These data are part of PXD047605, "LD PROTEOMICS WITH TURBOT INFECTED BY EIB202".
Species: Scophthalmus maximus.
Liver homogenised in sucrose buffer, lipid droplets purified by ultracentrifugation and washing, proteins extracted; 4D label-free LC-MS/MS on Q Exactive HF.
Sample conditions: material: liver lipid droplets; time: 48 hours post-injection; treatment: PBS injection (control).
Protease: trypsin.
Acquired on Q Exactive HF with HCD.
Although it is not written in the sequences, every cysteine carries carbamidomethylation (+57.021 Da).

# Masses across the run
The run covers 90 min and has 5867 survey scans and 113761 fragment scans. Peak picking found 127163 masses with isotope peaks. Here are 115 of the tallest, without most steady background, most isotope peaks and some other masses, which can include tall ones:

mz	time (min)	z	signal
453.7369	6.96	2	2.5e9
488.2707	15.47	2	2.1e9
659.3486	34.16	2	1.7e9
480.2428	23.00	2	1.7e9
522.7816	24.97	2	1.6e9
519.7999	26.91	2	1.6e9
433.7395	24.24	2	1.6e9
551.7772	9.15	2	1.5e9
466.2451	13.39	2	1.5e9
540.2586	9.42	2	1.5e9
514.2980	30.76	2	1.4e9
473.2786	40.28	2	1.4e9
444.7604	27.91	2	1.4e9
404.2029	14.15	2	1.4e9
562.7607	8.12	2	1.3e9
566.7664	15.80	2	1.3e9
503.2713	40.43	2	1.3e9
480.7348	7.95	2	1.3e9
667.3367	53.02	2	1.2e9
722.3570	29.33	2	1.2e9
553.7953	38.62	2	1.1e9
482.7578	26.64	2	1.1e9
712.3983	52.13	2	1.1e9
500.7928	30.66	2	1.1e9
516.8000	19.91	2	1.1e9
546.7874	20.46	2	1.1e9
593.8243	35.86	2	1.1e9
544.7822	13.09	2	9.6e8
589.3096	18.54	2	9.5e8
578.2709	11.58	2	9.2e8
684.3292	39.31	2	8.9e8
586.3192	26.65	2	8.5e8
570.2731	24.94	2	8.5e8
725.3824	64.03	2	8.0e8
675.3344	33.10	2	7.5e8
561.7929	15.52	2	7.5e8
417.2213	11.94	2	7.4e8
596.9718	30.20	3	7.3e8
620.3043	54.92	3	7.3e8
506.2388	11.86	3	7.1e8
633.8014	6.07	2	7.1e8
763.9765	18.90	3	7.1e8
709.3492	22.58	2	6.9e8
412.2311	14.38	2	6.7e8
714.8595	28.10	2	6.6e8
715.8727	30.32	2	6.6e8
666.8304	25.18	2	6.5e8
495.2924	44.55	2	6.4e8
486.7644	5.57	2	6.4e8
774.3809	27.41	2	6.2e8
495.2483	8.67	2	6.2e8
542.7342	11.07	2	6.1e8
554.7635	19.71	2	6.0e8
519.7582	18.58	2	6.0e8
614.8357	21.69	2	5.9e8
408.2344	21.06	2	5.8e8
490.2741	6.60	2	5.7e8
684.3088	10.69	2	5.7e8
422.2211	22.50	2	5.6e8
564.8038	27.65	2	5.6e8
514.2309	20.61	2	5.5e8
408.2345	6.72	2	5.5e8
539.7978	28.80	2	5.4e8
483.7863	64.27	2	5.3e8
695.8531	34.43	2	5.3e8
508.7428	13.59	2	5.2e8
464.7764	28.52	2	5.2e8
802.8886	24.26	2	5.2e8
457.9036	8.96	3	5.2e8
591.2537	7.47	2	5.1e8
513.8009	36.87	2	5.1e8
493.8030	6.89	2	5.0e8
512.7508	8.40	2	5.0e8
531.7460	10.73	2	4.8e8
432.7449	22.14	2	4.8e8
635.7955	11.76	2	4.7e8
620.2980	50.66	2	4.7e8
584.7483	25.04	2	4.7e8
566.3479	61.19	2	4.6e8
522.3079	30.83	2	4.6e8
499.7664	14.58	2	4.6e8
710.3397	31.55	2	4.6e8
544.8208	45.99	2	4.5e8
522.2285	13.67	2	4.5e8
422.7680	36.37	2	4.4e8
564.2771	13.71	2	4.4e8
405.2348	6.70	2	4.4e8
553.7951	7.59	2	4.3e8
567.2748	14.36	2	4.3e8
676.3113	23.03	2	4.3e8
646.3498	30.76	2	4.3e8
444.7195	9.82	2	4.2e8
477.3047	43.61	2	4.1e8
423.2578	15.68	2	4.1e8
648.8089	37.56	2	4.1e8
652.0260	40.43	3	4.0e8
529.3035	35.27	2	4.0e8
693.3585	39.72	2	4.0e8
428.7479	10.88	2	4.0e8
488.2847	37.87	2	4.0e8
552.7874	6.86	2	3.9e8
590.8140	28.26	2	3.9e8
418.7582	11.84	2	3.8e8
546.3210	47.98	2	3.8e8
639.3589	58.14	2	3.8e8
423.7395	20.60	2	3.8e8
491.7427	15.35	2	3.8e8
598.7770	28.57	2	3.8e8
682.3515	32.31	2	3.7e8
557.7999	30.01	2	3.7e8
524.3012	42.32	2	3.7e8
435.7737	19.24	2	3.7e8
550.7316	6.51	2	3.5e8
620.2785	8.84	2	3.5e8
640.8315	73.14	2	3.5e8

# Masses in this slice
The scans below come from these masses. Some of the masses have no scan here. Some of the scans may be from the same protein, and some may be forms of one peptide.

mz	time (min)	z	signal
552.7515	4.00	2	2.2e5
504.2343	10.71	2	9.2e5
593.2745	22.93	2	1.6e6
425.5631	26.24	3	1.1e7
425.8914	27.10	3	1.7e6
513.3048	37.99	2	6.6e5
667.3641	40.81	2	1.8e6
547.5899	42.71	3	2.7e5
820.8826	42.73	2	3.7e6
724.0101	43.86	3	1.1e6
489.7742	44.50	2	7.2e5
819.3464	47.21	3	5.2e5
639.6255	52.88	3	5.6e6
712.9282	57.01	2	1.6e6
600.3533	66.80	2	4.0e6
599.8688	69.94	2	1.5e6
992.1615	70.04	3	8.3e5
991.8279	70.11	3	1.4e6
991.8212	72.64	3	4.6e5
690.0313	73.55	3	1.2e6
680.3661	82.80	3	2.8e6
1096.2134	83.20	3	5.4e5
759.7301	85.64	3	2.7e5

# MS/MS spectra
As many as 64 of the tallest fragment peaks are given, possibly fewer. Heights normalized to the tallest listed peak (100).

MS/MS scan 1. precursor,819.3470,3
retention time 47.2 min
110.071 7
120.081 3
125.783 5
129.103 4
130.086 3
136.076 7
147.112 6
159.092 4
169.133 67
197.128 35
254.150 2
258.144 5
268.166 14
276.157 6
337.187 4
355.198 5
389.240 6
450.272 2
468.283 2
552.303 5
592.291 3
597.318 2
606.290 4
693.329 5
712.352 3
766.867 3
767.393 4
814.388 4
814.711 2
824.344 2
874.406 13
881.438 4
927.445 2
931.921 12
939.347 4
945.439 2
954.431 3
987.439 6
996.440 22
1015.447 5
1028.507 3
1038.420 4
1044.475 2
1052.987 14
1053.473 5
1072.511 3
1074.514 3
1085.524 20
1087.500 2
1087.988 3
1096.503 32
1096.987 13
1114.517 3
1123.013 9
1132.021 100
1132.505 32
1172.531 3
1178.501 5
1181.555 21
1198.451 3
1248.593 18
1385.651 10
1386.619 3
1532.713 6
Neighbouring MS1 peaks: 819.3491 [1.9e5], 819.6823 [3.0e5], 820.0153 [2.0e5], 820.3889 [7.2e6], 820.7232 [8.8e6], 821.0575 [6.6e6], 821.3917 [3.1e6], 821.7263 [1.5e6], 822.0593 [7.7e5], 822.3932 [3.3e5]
Marked peaks:
110.071  imm H
129.103  y1-H2O
130.086  y1-NH3
136.076  imm Y
147.112  y1
159.092  imm W
254.150  b3-H2O
939.347  y7
1038.420  y8
1072.511  b11
1198.451  y9
Shortlist:
1. LGTYN(+0.98)GHTGAVWCVDCDWDTK 45%

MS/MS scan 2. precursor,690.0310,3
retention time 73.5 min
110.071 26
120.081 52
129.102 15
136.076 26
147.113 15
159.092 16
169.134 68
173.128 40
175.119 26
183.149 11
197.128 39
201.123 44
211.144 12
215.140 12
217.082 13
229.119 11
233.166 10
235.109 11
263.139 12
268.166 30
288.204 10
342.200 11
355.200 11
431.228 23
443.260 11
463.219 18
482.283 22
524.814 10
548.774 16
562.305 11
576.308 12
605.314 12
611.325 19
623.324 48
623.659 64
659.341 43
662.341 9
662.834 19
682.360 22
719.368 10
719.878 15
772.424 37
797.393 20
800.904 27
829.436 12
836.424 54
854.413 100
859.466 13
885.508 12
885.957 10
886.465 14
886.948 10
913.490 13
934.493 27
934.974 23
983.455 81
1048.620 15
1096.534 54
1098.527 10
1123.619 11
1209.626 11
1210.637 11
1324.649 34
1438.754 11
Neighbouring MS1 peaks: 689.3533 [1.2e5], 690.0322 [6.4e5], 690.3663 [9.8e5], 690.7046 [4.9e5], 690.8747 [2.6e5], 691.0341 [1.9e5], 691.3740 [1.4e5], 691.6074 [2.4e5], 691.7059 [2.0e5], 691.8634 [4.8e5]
Marked peaks:
110.071  imm H
136.076  imm Y
169.134  int(PV-CO)
173.128  a2
175.119  y1
197.128  int(PV)
201.123  b2
229.119  int(ID)
235.109  int(AY)
268.166  int(PVA)
288.204  y2
355.200  int(SPVA)
431.228  int(PVAY)
463.219  int(AYID)
482.283  y4
548.774  y10 2+
605.314  y11 2+
611.325  y5
623.324  y17 3+
623.659  y17 3+ isotope
659.341  int(PVAYID)
662.834  y12 2+
682.360  y6
719.368  y13 2+
797.393  y7
800.904  y14 2+
836.424  y15 2+
854.413  y8
859.466  b8
885.957  y16 2+
886.465  y16 2+ isotope
934.493  y17 2+
983.455  y9
1096.534  y10
1209.626  y11
1210.637  y11 isotope
1324.649  y12
Shortlist:
1. ISPVAYIDILEGDAEGHIR 99%

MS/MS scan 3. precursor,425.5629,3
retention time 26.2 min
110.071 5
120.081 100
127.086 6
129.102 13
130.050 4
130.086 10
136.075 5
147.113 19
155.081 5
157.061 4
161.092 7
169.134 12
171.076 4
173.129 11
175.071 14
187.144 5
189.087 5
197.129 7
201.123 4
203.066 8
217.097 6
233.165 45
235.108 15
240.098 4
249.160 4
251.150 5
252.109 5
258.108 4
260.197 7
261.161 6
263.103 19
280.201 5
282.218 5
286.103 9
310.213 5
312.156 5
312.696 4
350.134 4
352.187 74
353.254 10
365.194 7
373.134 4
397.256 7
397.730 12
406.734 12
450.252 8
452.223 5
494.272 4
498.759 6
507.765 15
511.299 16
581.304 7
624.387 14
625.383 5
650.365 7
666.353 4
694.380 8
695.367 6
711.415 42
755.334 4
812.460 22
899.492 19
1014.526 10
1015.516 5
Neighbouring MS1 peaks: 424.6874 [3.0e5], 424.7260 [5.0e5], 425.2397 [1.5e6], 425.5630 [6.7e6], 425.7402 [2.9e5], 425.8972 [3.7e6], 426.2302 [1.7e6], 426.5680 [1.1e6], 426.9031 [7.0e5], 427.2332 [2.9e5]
Marked peaks:
110.071  imm H
120.081  imm F
129.102  y1-H2O
130.086  y1-NH3
147.113  y1
161.092  int(ST-CO)
171.076  int(ST-H2O)
173.129  int(SL-CO)
175.071  int(DS-CO)
189.087  int(ST)
201.123  int(SL)
203.066  int(DS)
233.165  a2
235.108  int(FD-CO)
251.150  int(HI)
252.109  int(NH)
260.197  y2
261.161  b2
263.103  int(FD)
312.696  y5 2+
350.134  int(FDS)
365.194  int(LNH)
397.256  y3
397.730  y7-H2O 2+
406.734  y7 2+
450.252  y8 2+
452.223  int(SLNH)
494.272  y4-NH3
498.759  y9-H2O 2+
507.765  y9 2+
511.299  y4
581.304  y10 2+
624.387  y5
694.380  y6-NH3
711.415  y6
812.460  y7
899.492  y8
1014.526  y9
Shortlist:
1. LFDSTSLNHIK 99%

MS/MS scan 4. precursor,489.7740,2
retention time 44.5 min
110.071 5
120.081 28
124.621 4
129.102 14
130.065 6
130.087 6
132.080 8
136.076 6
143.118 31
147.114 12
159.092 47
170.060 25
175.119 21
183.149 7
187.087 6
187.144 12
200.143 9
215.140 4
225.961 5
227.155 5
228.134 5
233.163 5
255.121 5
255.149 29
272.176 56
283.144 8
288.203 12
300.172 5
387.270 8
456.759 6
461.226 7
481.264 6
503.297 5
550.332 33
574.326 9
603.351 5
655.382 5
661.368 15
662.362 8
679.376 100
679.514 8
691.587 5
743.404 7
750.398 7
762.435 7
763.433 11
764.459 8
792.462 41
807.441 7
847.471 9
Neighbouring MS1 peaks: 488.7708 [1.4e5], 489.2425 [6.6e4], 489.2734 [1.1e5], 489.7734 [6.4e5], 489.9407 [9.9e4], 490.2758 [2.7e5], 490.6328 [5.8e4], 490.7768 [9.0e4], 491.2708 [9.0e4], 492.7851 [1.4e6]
Marked peaks:
136.076  imm Y
159.092  imm W
175.119  y1
272.176  a2
288.203  y2
300.172  b2
387.270  y3
481.264  precursor-NH3 2+
550.332  y4
661.368  y5-H2O
662.362  y5-NH3
679.376  y5
792.462  y6
Shortlist:
1. WIEYVIR 99%

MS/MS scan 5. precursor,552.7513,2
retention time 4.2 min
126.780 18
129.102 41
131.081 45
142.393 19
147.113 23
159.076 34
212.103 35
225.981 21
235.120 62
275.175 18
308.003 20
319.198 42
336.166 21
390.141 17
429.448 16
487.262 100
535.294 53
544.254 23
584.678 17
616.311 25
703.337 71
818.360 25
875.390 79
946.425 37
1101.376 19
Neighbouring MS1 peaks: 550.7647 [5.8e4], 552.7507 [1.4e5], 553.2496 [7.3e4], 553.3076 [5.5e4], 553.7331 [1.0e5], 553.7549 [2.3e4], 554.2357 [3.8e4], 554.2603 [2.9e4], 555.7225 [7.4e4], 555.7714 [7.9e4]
Marked peaks:
131.081  a2
159.076  b2
212.103  b3-H2O
487.262  y4
616.311  y5
703.337  y6
818.360  y7
875.390  y8
946.425  y9
Shortlist:
1. ASAGDSEPQSR 99%

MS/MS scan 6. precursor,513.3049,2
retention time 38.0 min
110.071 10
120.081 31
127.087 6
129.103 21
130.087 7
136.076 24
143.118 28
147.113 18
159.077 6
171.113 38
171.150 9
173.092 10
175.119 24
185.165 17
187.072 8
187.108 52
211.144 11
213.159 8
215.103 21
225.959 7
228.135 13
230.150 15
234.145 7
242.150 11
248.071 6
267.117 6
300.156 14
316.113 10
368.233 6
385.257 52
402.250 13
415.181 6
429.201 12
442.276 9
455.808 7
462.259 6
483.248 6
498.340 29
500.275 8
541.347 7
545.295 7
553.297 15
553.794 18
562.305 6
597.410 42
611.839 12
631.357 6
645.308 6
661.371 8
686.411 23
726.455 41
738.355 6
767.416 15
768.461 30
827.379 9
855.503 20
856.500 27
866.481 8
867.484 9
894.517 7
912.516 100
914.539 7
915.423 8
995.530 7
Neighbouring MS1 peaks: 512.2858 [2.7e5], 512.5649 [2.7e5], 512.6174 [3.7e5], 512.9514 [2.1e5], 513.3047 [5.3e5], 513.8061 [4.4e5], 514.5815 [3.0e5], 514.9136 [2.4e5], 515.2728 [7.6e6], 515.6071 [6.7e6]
Marked peaks:
143.118  a2
171.113  b2
175.119  y1
300.156  b3
316.113  int(GEE)
368.233  y3-NH3
385.257  y3
415.181  int(GEEV)
429.201  b4
498.340  y4
597.410  y5
726.455  y6
855.503  y7
894.517  y8-H2O
912.516  y8
Shortlist:
1. IGEEVIPLR 99%

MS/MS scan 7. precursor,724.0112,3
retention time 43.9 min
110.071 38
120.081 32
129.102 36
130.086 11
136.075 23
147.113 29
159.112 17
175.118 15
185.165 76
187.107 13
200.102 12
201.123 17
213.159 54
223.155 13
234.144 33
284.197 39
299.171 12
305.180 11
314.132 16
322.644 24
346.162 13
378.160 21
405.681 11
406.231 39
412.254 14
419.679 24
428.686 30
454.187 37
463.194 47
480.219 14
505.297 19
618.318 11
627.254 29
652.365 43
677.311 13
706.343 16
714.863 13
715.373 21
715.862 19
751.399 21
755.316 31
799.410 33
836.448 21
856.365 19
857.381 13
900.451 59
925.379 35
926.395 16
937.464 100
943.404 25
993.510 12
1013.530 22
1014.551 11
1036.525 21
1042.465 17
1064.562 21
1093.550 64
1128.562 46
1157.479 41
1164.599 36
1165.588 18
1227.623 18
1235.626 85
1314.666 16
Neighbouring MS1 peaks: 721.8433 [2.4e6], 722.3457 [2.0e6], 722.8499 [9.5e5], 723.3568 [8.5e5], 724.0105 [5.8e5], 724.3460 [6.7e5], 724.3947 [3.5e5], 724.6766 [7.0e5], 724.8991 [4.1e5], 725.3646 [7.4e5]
Marked peaks:
110.071  imm H
120.081  imm F
129.102  y1-H2O
130.086  y1-NH3
147.113  y1
159.112  int(SV-CO)
187.107  int(SV)
201.123  int(VT)
223.155  a2
234.144  y2
305.180  y3
314.132  b5 2+
378.160  b6 2+
406.231  y4
419.679  b7-H2O 2+
428.686  b7 2+
463.194  b4-NH3
480.219  b4
505.297  y5
627.254  b5
652.365  y6
677.311  b12-H2O 2+
755.316  b6
799.410  y7
836.448  y8-CH4SO
856.365  b7
900.451  y8
925.379  b8-H2O
943.404  b8
1013.530  y9
1042.465  b9
1064.562  y10-CH4SO
1128.562  y10
1157.479  b10
1227.623  y11
1314.666  y12
Shortlist:
1. HINDM(+15.99)QTSVDLTM(+15.99)FVTASK 99%

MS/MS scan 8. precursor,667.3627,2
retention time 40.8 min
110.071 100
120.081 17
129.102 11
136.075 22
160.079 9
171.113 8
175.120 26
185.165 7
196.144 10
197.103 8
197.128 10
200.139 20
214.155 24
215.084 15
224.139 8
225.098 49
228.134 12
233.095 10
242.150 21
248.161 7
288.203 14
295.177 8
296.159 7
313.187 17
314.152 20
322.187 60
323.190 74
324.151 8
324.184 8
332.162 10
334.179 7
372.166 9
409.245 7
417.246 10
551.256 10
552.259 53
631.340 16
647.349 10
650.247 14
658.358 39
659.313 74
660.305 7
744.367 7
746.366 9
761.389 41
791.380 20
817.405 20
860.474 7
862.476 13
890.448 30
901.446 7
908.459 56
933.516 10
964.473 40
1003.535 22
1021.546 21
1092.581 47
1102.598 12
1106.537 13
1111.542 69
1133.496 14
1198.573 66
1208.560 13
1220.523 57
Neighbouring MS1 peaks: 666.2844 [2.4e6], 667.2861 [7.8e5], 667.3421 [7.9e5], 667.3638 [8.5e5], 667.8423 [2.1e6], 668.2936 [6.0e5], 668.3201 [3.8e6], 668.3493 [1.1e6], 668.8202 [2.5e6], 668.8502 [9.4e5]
Marked peaks:
120.081  imm F
175.120  y1
214.155  a2
224.139  b2-H2O
242.150  b2
295.177  b3-H2O
296.159  b3-NH3
313.187  b3
409.245  b4-NH3
647.349  y6
658.358  precursor-H2O 2+
744.367  y7-NH3
761.389  y7
890.448  y8-H2O
908.459  y8
1003.535  y9-H2O
1021.546  y9
1092.581  y10
Shortlist:
1. QLALFNTNSAVR 99%
Probable co-eluting peptide: HSFFADVDELR [z=2] - b2 225.098, y2 288.203, b3 372.166, y3 417.246, y5 631.340, y6 746.366, y7 817.405, y8 964.473, y9 1111.542, y10 1198.573

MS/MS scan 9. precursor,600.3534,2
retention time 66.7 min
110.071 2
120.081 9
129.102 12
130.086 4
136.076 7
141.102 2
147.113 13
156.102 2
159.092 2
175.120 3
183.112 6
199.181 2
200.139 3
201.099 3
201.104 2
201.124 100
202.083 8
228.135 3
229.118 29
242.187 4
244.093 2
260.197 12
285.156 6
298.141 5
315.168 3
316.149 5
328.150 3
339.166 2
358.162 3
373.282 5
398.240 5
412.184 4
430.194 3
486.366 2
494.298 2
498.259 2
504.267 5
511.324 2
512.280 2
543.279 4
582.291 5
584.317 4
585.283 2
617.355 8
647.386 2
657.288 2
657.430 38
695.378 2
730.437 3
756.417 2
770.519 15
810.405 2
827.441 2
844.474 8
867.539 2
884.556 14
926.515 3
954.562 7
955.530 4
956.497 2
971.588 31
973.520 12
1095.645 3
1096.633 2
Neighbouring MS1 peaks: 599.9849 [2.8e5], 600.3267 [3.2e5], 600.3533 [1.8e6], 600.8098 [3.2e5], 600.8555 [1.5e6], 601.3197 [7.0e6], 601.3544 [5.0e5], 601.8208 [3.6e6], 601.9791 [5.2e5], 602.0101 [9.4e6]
Marked peaks:
129.102  y1-H2O
130.086  y1-NH3
147.113  y1
200.139  int(NL-CO)
201.124  a2
202.083  int(SN)
228.135  int(NL)
229.118  b2
242.187  y2-H2O
260.197  y2
285.156  int(NLG)
298.141  b3-H2O
315.168  int(LSN)
316.149  b3
373.282  y3
398.240  int(LGNL)
412.184  b4-H2O
430.194  b4
486.366  y4
543.279  b5
582.291  b6-H2O
657.430  y6
770.519  y7
810.405  b8-NH3
867.539  y8-NH3
884.556  y8
954.562  y9-NH3
971.588  y9
Shortlist:
1. DLSNLGNLILK 99%
Probable co-eluting peptide: DIENIIDELK [z=2] - b3 358.162, y4 504.267, y5 617.355, y6 730.437, y7 844.474, y8 973.520

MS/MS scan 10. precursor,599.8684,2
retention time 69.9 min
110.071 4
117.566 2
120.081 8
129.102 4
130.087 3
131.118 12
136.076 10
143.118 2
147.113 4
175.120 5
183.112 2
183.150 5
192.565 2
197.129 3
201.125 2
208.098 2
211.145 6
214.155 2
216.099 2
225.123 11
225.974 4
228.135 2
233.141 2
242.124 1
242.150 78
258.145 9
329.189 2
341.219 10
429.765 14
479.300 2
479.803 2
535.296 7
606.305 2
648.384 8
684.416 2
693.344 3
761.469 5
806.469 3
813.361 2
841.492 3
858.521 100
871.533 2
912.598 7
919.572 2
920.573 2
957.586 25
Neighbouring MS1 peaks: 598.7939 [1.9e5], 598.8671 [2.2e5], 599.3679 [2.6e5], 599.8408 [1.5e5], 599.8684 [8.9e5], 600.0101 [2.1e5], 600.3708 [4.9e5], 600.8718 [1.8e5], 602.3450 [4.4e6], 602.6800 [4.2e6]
Marked peaks:
120.081  imm F
175.120  y1
183.150  int(PL-CO)
197.129  int(VP)
211.145  int(PL)
214.155  a2
225.123  b2-NH3
228.135  int(QV)
242.150  b2
341.219  b3
429.765  y7 2+
479.300  y8 2+
479.803  y8 2+ isotope
535.296  y4
648.384  y5
761.469  y6
841.492  y7-NH3
858.521  y7
957.586  y8
Shortlist:
1. LQVPLIFNVR 99%

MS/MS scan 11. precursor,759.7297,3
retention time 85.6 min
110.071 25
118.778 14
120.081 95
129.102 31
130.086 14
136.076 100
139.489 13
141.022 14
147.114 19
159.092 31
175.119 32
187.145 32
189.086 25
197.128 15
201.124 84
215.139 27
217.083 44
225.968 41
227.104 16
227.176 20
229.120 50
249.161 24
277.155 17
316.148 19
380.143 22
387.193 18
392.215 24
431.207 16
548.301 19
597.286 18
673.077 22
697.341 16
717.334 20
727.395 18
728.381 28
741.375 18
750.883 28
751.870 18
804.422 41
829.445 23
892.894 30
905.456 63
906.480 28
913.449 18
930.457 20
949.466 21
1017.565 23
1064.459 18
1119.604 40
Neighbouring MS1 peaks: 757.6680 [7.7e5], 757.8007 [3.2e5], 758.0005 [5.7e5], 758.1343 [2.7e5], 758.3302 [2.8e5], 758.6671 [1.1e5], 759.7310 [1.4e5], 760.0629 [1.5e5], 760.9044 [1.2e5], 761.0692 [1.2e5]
Marked peaks:
129.102  y1-H2O
130.086  y1-NH3
147.114  y1
201.124  a2
229.120  b2
316.148  b3
387.193  b4
392.215  y4
548.301  y6
597.286  b6-H2O
728.381  b7
804.422  y9
905.456  y10
1119.604  y12
Shortlist:
1. DLSADIILDMATLTGAQGVSTGK 90%

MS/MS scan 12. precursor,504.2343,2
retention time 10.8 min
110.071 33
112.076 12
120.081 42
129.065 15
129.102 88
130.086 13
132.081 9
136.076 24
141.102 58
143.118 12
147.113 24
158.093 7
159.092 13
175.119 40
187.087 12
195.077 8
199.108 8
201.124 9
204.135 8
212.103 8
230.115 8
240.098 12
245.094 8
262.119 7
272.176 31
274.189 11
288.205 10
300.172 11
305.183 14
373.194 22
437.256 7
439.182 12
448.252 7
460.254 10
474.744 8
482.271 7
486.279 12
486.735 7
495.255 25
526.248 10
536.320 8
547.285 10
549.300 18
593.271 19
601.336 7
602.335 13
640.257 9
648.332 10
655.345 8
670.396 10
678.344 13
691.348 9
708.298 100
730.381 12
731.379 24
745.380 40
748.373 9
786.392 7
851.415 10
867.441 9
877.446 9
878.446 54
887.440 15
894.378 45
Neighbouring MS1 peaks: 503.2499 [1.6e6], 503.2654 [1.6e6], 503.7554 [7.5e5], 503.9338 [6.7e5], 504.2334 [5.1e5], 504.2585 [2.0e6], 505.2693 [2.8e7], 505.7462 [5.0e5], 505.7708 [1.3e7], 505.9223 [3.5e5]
Marked peaks:
129.102  y1-H2O
130.086  y1-NH3
147.113  y1
159.092  imm W
204.135  y2
272.176  a2
300.172  b2
305.183  y3
439.182  y7-NH3 2+
593.271  y5
708.298  y6
894.378  y7
Shortlist:
1. LWDCQTGK 99%

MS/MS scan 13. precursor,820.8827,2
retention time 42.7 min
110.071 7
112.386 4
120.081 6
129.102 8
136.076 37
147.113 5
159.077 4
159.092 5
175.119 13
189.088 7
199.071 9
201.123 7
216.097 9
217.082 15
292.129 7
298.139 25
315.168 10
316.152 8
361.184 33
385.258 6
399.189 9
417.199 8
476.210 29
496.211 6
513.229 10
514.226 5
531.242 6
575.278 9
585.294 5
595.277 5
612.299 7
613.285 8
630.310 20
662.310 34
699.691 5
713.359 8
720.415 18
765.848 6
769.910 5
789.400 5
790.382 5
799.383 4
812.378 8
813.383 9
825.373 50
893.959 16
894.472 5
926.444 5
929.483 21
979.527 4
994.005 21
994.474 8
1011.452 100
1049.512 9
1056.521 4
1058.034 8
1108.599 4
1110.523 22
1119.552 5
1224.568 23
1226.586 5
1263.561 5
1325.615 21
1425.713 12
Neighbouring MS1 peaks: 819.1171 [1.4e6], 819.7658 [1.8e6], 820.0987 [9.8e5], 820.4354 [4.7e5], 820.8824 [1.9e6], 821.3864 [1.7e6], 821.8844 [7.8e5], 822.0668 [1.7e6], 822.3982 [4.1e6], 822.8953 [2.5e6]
Marked peaks:
136.076  imm Y
159.092  imm W
175.119  y1
189.088  a2
199.071  b2-H2O
201.123  int(TV)
216.097  int(TN)
217.082  b2
298.139  b3-H2O
315.168  int(VTN)
316.152  b3
361.184  y3
399.189  b4-H2O
417.199  b4
476.210  y4
513.229  b5-H2O
531.242  b5
575.278  y5
612.299  b6-H2O
613.285  b6-NH3
630.310  b6
662.310  y6
825.373  y7
1011.452  y8
1110.523  y9
1224.568  y10
1263.561  b11-NH3
1325.615  y11
Shortlist:
1. DTVTNVWYSVN(+0.98)GER 99%

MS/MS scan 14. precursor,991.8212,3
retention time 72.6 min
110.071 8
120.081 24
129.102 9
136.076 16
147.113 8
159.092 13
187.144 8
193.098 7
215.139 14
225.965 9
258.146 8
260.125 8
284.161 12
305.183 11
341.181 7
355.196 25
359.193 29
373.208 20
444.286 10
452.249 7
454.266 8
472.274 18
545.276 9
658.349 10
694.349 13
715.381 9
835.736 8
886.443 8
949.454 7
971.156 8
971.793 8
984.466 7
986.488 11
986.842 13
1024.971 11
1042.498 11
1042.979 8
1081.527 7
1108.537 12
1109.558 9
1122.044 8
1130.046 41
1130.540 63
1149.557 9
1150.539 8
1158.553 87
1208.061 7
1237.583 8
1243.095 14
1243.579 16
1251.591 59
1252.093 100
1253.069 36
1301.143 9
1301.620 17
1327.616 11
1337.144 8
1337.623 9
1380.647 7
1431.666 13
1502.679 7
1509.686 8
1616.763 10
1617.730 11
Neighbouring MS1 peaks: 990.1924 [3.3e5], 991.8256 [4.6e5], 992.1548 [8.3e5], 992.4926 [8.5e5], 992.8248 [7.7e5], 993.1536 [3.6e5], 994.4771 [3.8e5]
Marked peaks:
110.071  imm H
120.081  imm F
129.102  y1-H2O
147.113  y1
159.092  imm W
187.144  a2
215.139  b2
258.146  int(SAV)
260.125  int(TSA)
284.161  b3-H2O
305.183  y3
355.196  b4-H2O
359.193  int(TSAV)
373.208  b4
444.286  a5
452.249  y4
454.266  b5-H2O
472.274  b5
658.349  b6
694.349  y6
715.381  b7
1024.971  y19 2+
1081.527  y20 2+
1108.537  y10
1130.046  y21 2+
1130.540  y21 2+ isotope
1149.557  y22-H2O 2+
1158.553  y22 2+
1237.583  y11
1243.095  y23-NH3 2+
1251.591  y23 2+
1252.093  y23 2+ isotope
1253.069  b24-NH3 2+
1301.143  y24 2+
1327.616  y25-H2O 2+
1431.666  y13
1502.679  y14
Shortlist:
1. ITSAVWGPLGEFVNAGHEN(+0.98)GEINQFSAK 90%

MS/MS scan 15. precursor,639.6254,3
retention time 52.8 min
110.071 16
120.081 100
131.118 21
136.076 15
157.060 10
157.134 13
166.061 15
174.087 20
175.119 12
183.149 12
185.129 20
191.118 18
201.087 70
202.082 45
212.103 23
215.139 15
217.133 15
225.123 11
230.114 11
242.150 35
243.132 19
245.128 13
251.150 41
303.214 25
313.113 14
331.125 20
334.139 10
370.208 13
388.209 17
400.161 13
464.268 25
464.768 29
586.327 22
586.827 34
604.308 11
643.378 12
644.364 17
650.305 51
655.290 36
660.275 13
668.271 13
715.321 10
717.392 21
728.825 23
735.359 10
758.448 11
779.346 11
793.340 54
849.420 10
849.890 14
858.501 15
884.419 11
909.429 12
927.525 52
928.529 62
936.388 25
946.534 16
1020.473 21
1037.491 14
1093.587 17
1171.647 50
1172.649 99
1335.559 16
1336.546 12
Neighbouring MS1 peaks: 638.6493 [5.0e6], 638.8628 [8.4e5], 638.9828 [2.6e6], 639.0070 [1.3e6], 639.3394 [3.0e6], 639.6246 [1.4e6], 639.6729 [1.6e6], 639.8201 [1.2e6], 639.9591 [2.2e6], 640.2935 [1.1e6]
Marked peaks:
110.071  imm H
120.081  imm F
136.076  imm Y
201.087  y2-H2O
251.150  b2
388.209  b3
400.161  int(HFD)
650.305  b5
655.290  b10 2+
660.275  int(PHYFD)
728.825  b11 2+
793.340  b12 2+
849.890  b13 2+
884.419  b7
Shortlist:
1. IHHFDPHYFDFELEA 99%

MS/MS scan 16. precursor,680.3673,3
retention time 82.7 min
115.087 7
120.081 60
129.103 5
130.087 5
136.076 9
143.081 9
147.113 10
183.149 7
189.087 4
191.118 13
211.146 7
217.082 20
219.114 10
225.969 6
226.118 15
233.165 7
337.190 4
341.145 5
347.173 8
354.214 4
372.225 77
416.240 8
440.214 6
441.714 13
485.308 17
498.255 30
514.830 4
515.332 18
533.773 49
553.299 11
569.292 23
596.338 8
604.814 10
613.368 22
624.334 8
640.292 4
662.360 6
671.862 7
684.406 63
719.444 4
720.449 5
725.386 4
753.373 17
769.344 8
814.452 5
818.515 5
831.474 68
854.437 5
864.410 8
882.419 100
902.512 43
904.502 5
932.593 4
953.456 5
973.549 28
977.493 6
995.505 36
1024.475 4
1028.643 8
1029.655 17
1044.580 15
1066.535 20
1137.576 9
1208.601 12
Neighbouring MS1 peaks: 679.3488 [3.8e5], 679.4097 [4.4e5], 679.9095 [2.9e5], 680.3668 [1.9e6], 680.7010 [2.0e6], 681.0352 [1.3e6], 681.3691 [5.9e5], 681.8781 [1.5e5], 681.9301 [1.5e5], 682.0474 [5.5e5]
Marked peaks:
115.087  int(AA-CO)
120.081  imm F
129.103  y1-H2O
130.087  y1-NH3
143.081  int(AA)
147.113  y1
183.149  a2
191.118  int(AF-CO)
211.146  b2
219.114  int(AF)
226.118  int(PQ)
341.145  int(PQD)
347.173  int(FAQ)
354.214  y3-H2O
372.225  y3
416.240  y7 2+
440.214  int(PQDV)
485.308  y4
553.299  b5
596.338  y5-NH3
613.368  y5
624.334  b6
640.292  int(PQDVAE)
684.406  y6
725.386  a7
753.373  b7
814.452  y7-NH3
831.474  y7
864.410  b8-H2O
882.419  b8
902.512  y8
973.549  y9
977.493  b9-H2O
995.505  b9
1044.580  y10
1066.535  b10
1137.576  b11
Shortlist:
1. LPQDVAEEIAAAFAQLPQK 95%

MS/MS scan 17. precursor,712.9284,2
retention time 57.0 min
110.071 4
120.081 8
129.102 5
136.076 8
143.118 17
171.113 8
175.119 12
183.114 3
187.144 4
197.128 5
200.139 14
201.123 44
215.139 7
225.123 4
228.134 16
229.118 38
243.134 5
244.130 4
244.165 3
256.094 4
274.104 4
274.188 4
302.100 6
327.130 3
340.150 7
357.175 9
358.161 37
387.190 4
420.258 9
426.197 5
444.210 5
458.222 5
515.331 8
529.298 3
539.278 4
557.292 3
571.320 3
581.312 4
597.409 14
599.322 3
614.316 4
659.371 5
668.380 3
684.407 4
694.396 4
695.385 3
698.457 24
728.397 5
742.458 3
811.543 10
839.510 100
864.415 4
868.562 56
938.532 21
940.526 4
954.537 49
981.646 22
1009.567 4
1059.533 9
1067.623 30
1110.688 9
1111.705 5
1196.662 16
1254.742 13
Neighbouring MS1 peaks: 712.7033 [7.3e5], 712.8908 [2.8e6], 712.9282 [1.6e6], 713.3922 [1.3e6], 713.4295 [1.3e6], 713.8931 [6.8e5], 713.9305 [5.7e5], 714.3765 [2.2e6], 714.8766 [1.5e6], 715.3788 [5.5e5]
Marked peaks:
143.118  a2
171.113  b2
175.119  y1
200.139  a3
228.134  b3
244.130  int(VGS)
256.094  int(GSE-H2O)
274.104  int(GSE)
387.190  int(GSEL)
426.197  b5-H2O
444.210  b5
529.298  a6
539.278  b6-H2O
557.292  b6
597.409  y5
614.316  b7
698.457  y6
811.543  y7
868.562  y8
981.646  y9
1110.688  y10
1254.742  y12
Shortlist:
1. AVGSELGITPVIIR 99%

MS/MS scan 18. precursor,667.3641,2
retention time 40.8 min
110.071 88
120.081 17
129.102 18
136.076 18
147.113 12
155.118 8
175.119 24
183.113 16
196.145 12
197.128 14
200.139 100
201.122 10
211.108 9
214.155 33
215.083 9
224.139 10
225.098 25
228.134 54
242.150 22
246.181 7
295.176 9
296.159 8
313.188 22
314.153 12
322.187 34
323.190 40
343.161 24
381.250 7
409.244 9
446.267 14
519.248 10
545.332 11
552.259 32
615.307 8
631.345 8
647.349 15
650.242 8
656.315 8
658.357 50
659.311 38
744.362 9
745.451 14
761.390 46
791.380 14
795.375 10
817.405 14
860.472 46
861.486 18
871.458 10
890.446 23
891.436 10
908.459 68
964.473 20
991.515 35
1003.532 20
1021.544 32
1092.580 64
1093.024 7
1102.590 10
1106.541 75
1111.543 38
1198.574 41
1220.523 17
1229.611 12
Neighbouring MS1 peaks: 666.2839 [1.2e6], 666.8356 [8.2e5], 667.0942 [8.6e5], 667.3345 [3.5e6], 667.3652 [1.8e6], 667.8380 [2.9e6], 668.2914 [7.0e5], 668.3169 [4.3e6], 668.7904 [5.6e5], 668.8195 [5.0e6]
Same precursor as scan 8 and at about the same time. Recurring here: that scan's b2, b3, y1, y6, y7, y8, y9 and y10.
Marked peaks:
120.081  imm F
175.119  y1
214.155  a2
224.139  b2-H2O
242.150  b2
295.176  b3-H2O
296.159  b3-NH3
313.188  b3
409.244  b4-NH3
647.349  y6
658.357  precursor-H2O 2+
744.362  y7-NH3
761.390  y7
890.446  y8-H2O
891.436  y8-NH3
908.459  y8
1003.532  y9-H2O
1021.544  y9
1092.580  y10
Shortlist:
1. QLALFNTNSAVR 99%
Probable co-eluting peptide: NLDMDSIVAEVK [z=2] - y1 147.113, b2 228.134, y2 246.181, b3 343.161, y5 545.332, y7 745.451, y8 860.472, y9 991.515, y10 1106.541

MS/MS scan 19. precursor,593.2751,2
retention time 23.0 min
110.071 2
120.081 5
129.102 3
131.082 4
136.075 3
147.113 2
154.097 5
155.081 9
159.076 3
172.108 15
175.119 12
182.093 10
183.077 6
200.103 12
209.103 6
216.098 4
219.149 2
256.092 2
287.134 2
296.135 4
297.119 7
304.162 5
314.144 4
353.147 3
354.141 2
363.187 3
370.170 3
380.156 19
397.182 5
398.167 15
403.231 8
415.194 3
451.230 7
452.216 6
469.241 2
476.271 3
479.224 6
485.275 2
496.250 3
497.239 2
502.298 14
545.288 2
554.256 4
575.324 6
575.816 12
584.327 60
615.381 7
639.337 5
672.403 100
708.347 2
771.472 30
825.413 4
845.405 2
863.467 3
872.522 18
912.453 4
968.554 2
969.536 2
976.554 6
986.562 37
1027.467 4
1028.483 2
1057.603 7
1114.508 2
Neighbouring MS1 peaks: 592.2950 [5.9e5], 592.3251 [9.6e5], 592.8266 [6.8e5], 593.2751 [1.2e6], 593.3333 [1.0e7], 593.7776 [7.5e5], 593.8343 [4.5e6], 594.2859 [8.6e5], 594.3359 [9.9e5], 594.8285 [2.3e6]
Marked peaks:
129.102  y1-H2O
131.082  a2
136.075  imm Y
147.113  y1
159.076  b2
256.092  b3-H2O
363.187  y3
476.271  y4
639.337  y5
825.413  y6
912.453  y7
1027.467  y8
1114.508  y9
Shortlist:
1. ASDSWYISEK 90%
Probable co-eluting peptide: QANTVGLVVER [z=2] - y1 175.119, b2 200.103, y2 304.162, b3 314.144, y3 403.231, b4 415.194, y4 502.298, y5 615.381, y6 672.403, y7 771.472, y8 872.522, y9 986.562, y10 1057.603

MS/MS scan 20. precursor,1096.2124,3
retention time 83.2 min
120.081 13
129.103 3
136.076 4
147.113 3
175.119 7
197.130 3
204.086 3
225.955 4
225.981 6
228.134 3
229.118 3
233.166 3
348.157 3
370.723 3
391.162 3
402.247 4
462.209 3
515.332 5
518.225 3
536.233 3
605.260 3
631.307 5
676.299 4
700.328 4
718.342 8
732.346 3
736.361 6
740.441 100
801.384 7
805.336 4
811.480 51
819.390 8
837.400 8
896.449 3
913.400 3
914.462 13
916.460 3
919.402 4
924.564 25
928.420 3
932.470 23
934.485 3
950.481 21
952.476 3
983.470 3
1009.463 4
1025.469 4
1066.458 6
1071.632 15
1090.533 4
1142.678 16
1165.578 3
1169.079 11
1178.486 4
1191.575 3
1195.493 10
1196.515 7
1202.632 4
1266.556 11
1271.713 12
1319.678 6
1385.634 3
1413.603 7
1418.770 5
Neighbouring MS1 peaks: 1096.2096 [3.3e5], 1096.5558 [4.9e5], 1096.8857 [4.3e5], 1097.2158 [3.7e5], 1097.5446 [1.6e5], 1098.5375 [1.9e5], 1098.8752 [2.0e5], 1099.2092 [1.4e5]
Marked peaks:
120.081  imm F
136.076  imm Y
175.119  y1
228.134  int(QV)
348.157  int(PSY)
370.723  y6 2+
391.162  int(ENF)
402.247  y3
515.332  y4
518.225  b5-H2O
536.233  b5
605.260  b6-H2O
718.342  b7-H2O
740.441  y6
811.480  y7
819.390  b8-H2O
837.400  b8
924.564  y8
932.470  b9-H2O
950.481  b9
1071.632  y9
1090.533  precursor-NH3 3+
1142.678  y10
1169.079  y21 2+
1271.713  y11
1418.770  y12
Shortlist:
1. SPSYTSITLPSTGGFEENFEAFLAPQLQVR 90%

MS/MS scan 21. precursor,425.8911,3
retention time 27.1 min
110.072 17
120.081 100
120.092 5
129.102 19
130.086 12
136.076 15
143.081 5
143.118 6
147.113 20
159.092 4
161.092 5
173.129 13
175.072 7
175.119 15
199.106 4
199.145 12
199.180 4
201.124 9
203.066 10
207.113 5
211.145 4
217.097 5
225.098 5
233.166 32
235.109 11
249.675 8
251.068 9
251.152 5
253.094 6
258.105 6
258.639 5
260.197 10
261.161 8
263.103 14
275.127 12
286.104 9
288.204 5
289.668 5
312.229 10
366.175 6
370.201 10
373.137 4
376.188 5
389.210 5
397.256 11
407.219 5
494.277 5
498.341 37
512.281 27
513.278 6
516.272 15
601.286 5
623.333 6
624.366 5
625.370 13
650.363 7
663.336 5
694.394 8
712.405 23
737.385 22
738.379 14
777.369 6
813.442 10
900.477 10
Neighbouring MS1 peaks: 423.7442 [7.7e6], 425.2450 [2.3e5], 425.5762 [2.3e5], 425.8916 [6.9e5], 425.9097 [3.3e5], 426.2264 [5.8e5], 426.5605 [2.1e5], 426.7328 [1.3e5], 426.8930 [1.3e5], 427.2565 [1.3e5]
Against scan 3, the neutral mass is about 0.98 Da heavier. The peaks in common include scan 3's b2, y1, y2 and y3. Moved by the same mass: that scan's y4 to 512.281, y5 to 625.370, y6 to 712.405, y7 to 813.442, y8 to 900.477.
Marked peaks:
110.072  imm H
120.081  imm F
129.102  y1-H2O
130.086  y1-NH3
147.113  y1
173.129  int(SL-CO)
175.072  int(DS-CO)
201.124  int(SL)
203.066  int(DS)
225.098  int(N(+0.98)H-CO)
233.166  a2
235.109  int(FD-CO)
251.152  int(HI)
253.094  int(N(+0.98)H)
260.197  y2
261.161  b2
263.103  int(FD)
366.175  int(LN(+0.98)H)
376.188  b3
397.256  y3
512.281  y4
625.370  y5
694.394  y6-H2O
712.405  y6
813.442  y7
900.477  y8
Shortlist:
1. LFDSTSLN(+0.98)HIK 99%

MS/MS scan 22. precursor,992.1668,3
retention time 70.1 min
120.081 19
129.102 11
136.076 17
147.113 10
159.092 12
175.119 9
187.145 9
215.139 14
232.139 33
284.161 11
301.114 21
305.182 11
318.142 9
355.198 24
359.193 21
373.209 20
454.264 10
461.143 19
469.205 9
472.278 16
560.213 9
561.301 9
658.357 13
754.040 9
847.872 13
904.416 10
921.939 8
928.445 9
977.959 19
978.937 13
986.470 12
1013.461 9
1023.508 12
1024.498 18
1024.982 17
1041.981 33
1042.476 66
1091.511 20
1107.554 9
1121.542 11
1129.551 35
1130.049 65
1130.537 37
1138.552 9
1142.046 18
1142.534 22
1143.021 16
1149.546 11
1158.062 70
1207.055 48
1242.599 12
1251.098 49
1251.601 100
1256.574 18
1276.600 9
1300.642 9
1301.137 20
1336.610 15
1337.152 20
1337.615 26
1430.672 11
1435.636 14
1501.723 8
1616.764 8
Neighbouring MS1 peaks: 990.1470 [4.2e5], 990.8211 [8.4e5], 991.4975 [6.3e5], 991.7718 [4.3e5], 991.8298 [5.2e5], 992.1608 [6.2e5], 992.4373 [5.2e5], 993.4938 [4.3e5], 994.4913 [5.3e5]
Marked peaks:
120.081  imm F
129.102  y1-H2O
147.113  y1
159.092  imm W
187.145  a2
215.139  b2
284.161  b3-H2O
301.114  int(ENG)
305.182  y3
355.198  b4-H2O
359.193  int(TSAV)
373.209  b4
454.264  b5-H2O
472.278  b5
658.357  b6
1107.554  y10
1129.551  y21 2+
1130.049  y21 2+ isotope
1149.546  y22-NH3 2+
1158.062  y22 2+
1242.599  y23-NH3 2+
1251.098  y23 2+
1251.601  y23 2+ isotope
1300.642  y24 2+
1301.137  y24 2+ isotope
1430.672  y13
1501.723  y14
Shortlist:
1. ITSAVWGPLGEFVNAGHENGEINQFSAK as its M+2 isotope 90%

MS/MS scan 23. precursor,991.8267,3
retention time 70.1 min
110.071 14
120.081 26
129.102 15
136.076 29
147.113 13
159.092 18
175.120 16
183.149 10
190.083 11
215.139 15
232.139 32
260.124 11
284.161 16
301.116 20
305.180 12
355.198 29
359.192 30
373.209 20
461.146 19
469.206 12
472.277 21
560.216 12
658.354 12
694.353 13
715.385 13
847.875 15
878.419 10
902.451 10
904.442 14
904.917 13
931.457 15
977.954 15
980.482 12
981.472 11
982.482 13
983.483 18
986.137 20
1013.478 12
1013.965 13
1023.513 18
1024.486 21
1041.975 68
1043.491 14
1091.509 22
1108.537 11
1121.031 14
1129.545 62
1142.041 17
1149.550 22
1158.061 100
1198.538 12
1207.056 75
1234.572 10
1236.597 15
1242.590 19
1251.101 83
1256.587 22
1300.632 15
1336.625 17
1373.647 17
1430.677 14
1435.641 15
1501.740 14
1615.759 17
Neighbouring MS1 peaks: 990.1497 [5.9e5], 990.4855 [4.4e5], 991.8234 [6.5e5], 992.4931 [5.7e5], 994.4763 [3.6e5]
Marked peaks:
110.071  imm H
120.081  imm F
129.102  y1-H2O
147.113  y1
159.092  imm W
215.139  b2
260.124  int(TSA)
284.161  b3-H2O
301.116  int(ENG)
305.180  y3
355.198  b4-H2O
359.192  int(TSAV)
373.209  b4
472.277  b5
658.354  b6
694.353  y6
715.385  b7
931.457  y17 2+
981.472  b19-H2O 2+
1024.486  y19 2+
1121.031  y21-NH3 2+
1129.545  y21 2+
1149.550  y22-NH3 2+
1158.061  y22 2+
1236.597  y11
1242.590  y23-NH3 2+
1251.101  y23 2+
1300.632  y24 2+
1373.647  y12
1430.677  y13
1615.759  y15
Shortlist:
1. ITSAVWGPLGEFVNAGHENGEINQFSAK as its M+1 isotope 99%

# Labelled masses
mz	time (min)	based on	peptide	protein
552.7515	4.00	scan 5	ASAGDSEPQSR	npepl1
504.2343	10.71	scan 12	LWDCQTGK	EIF3I
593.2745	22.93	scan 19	ASDSWYISEK	UDP glucuronosyltransferase 5 family, polypeptide A2 (A0A8D3AG55)
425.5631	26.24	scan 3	LFDSTSLNHIK	EIF3I
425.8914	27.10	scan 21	LFDSTSLN(+0.98)HIK	EIF3I
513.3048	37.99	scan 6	IGEEVIPLR	larp7
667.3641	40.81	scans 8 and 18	QLALFNTNSAVR	EIF3I
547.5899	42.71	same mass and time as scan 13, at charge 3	DTVTNVWYSVN(+0.98)GER	EIF3I
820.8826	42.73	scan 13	DTVTNVWYSVN(+0.98)GER	EIF3I
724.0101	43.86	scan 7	HINDM(+15.99)QTSVDLTM(+15.99)FVTASK	EIF3I
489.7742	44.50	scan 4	WIEYVIR	UDP glucuronosyltransferase 5 family, polypeptide A2 (A0A8D3AG55)
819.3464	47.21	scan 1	LGTYN(+0.98)GHTGAVWCVDCDWDTK (only a guess)	EIF3I, if the peptide is right
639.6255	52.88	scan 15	IHHFDPHYFDFELEA	EIF3I
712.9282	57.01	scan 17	AVGSELGITPVIIR	npepl1
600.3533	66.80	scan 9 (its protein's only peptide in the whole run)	DLSNLGNLILK	dpagt1 (rests on one peptide)
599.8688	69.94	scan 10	LQVPLIFNVR	UDP glucuronosyltransferase 5 family, polypeptide A2 (A0A8D3AG55)
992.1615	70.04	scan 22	ITSAVWGPLGEFVNAGHENGEINQFSAK as its M+2 isotope	EIF3I
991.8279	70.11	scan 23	ITSAVWGPLGEFVNAGHENGEINQFSAK as its M+1 isotope	EIF3I
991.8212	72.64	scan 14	ITSAVWGPLGEFVNAGHEN(+0.98)GEINQFSAK	EIF3I
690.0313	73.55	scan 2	ISPVAYIDILEGDAEGHIR	larp7
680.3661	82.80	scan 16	LPQDVAEEIAAAFAQLPQK	UDP glucuronosyltransferase 5 family, polypeptide A2 (A0A8D3AG55)
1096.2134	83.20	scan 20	SPSYTSITLPSTGGFEENFEAFLAPQLQVR	UDP glucuronosyltransferase 5 family, polypeptide A2 (A0A8D3AG55)
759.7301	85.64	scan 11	DLSADIILDMATLTGAQGVSTGK	npepl1

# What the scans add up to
- Scans 2 and 6: 2 peptides of La-related protein 7 (larp7, A0A8D3AHP3). These scans cover residues 357-365 and 459-477 of its 576 residues.
- Scans 3, 7, 8, 12, 13, 14, 15, 18, 21, 22 and 23: 7 peptides of Eukaryotic translation initiation factor 3 subunit I (EIF3I, A0A6A4TL54). These scans cover residues 36-49, 83-102, 154-181, 195-213, 219-229 and 316-330 of its 330 residues. Scan 1 may belong here too.
- Scans 4, 10, 16, 19 and 20: 5 peptides of UDP glucuronosyltransferase 5 family, polypeptide A2 (LOC118315035, A0A8D3AG55). These scans cover residues 99-138, 212-221, 362-380 and 509-515 of its 572 residues.
- Scans 5, 11 and 17: 3 peptides of Aminopeptidase like 1 (npepl1, A0A2U9BGT4). These scans cover residues 10-20, 203-216 and 359-381 of its 523 residues.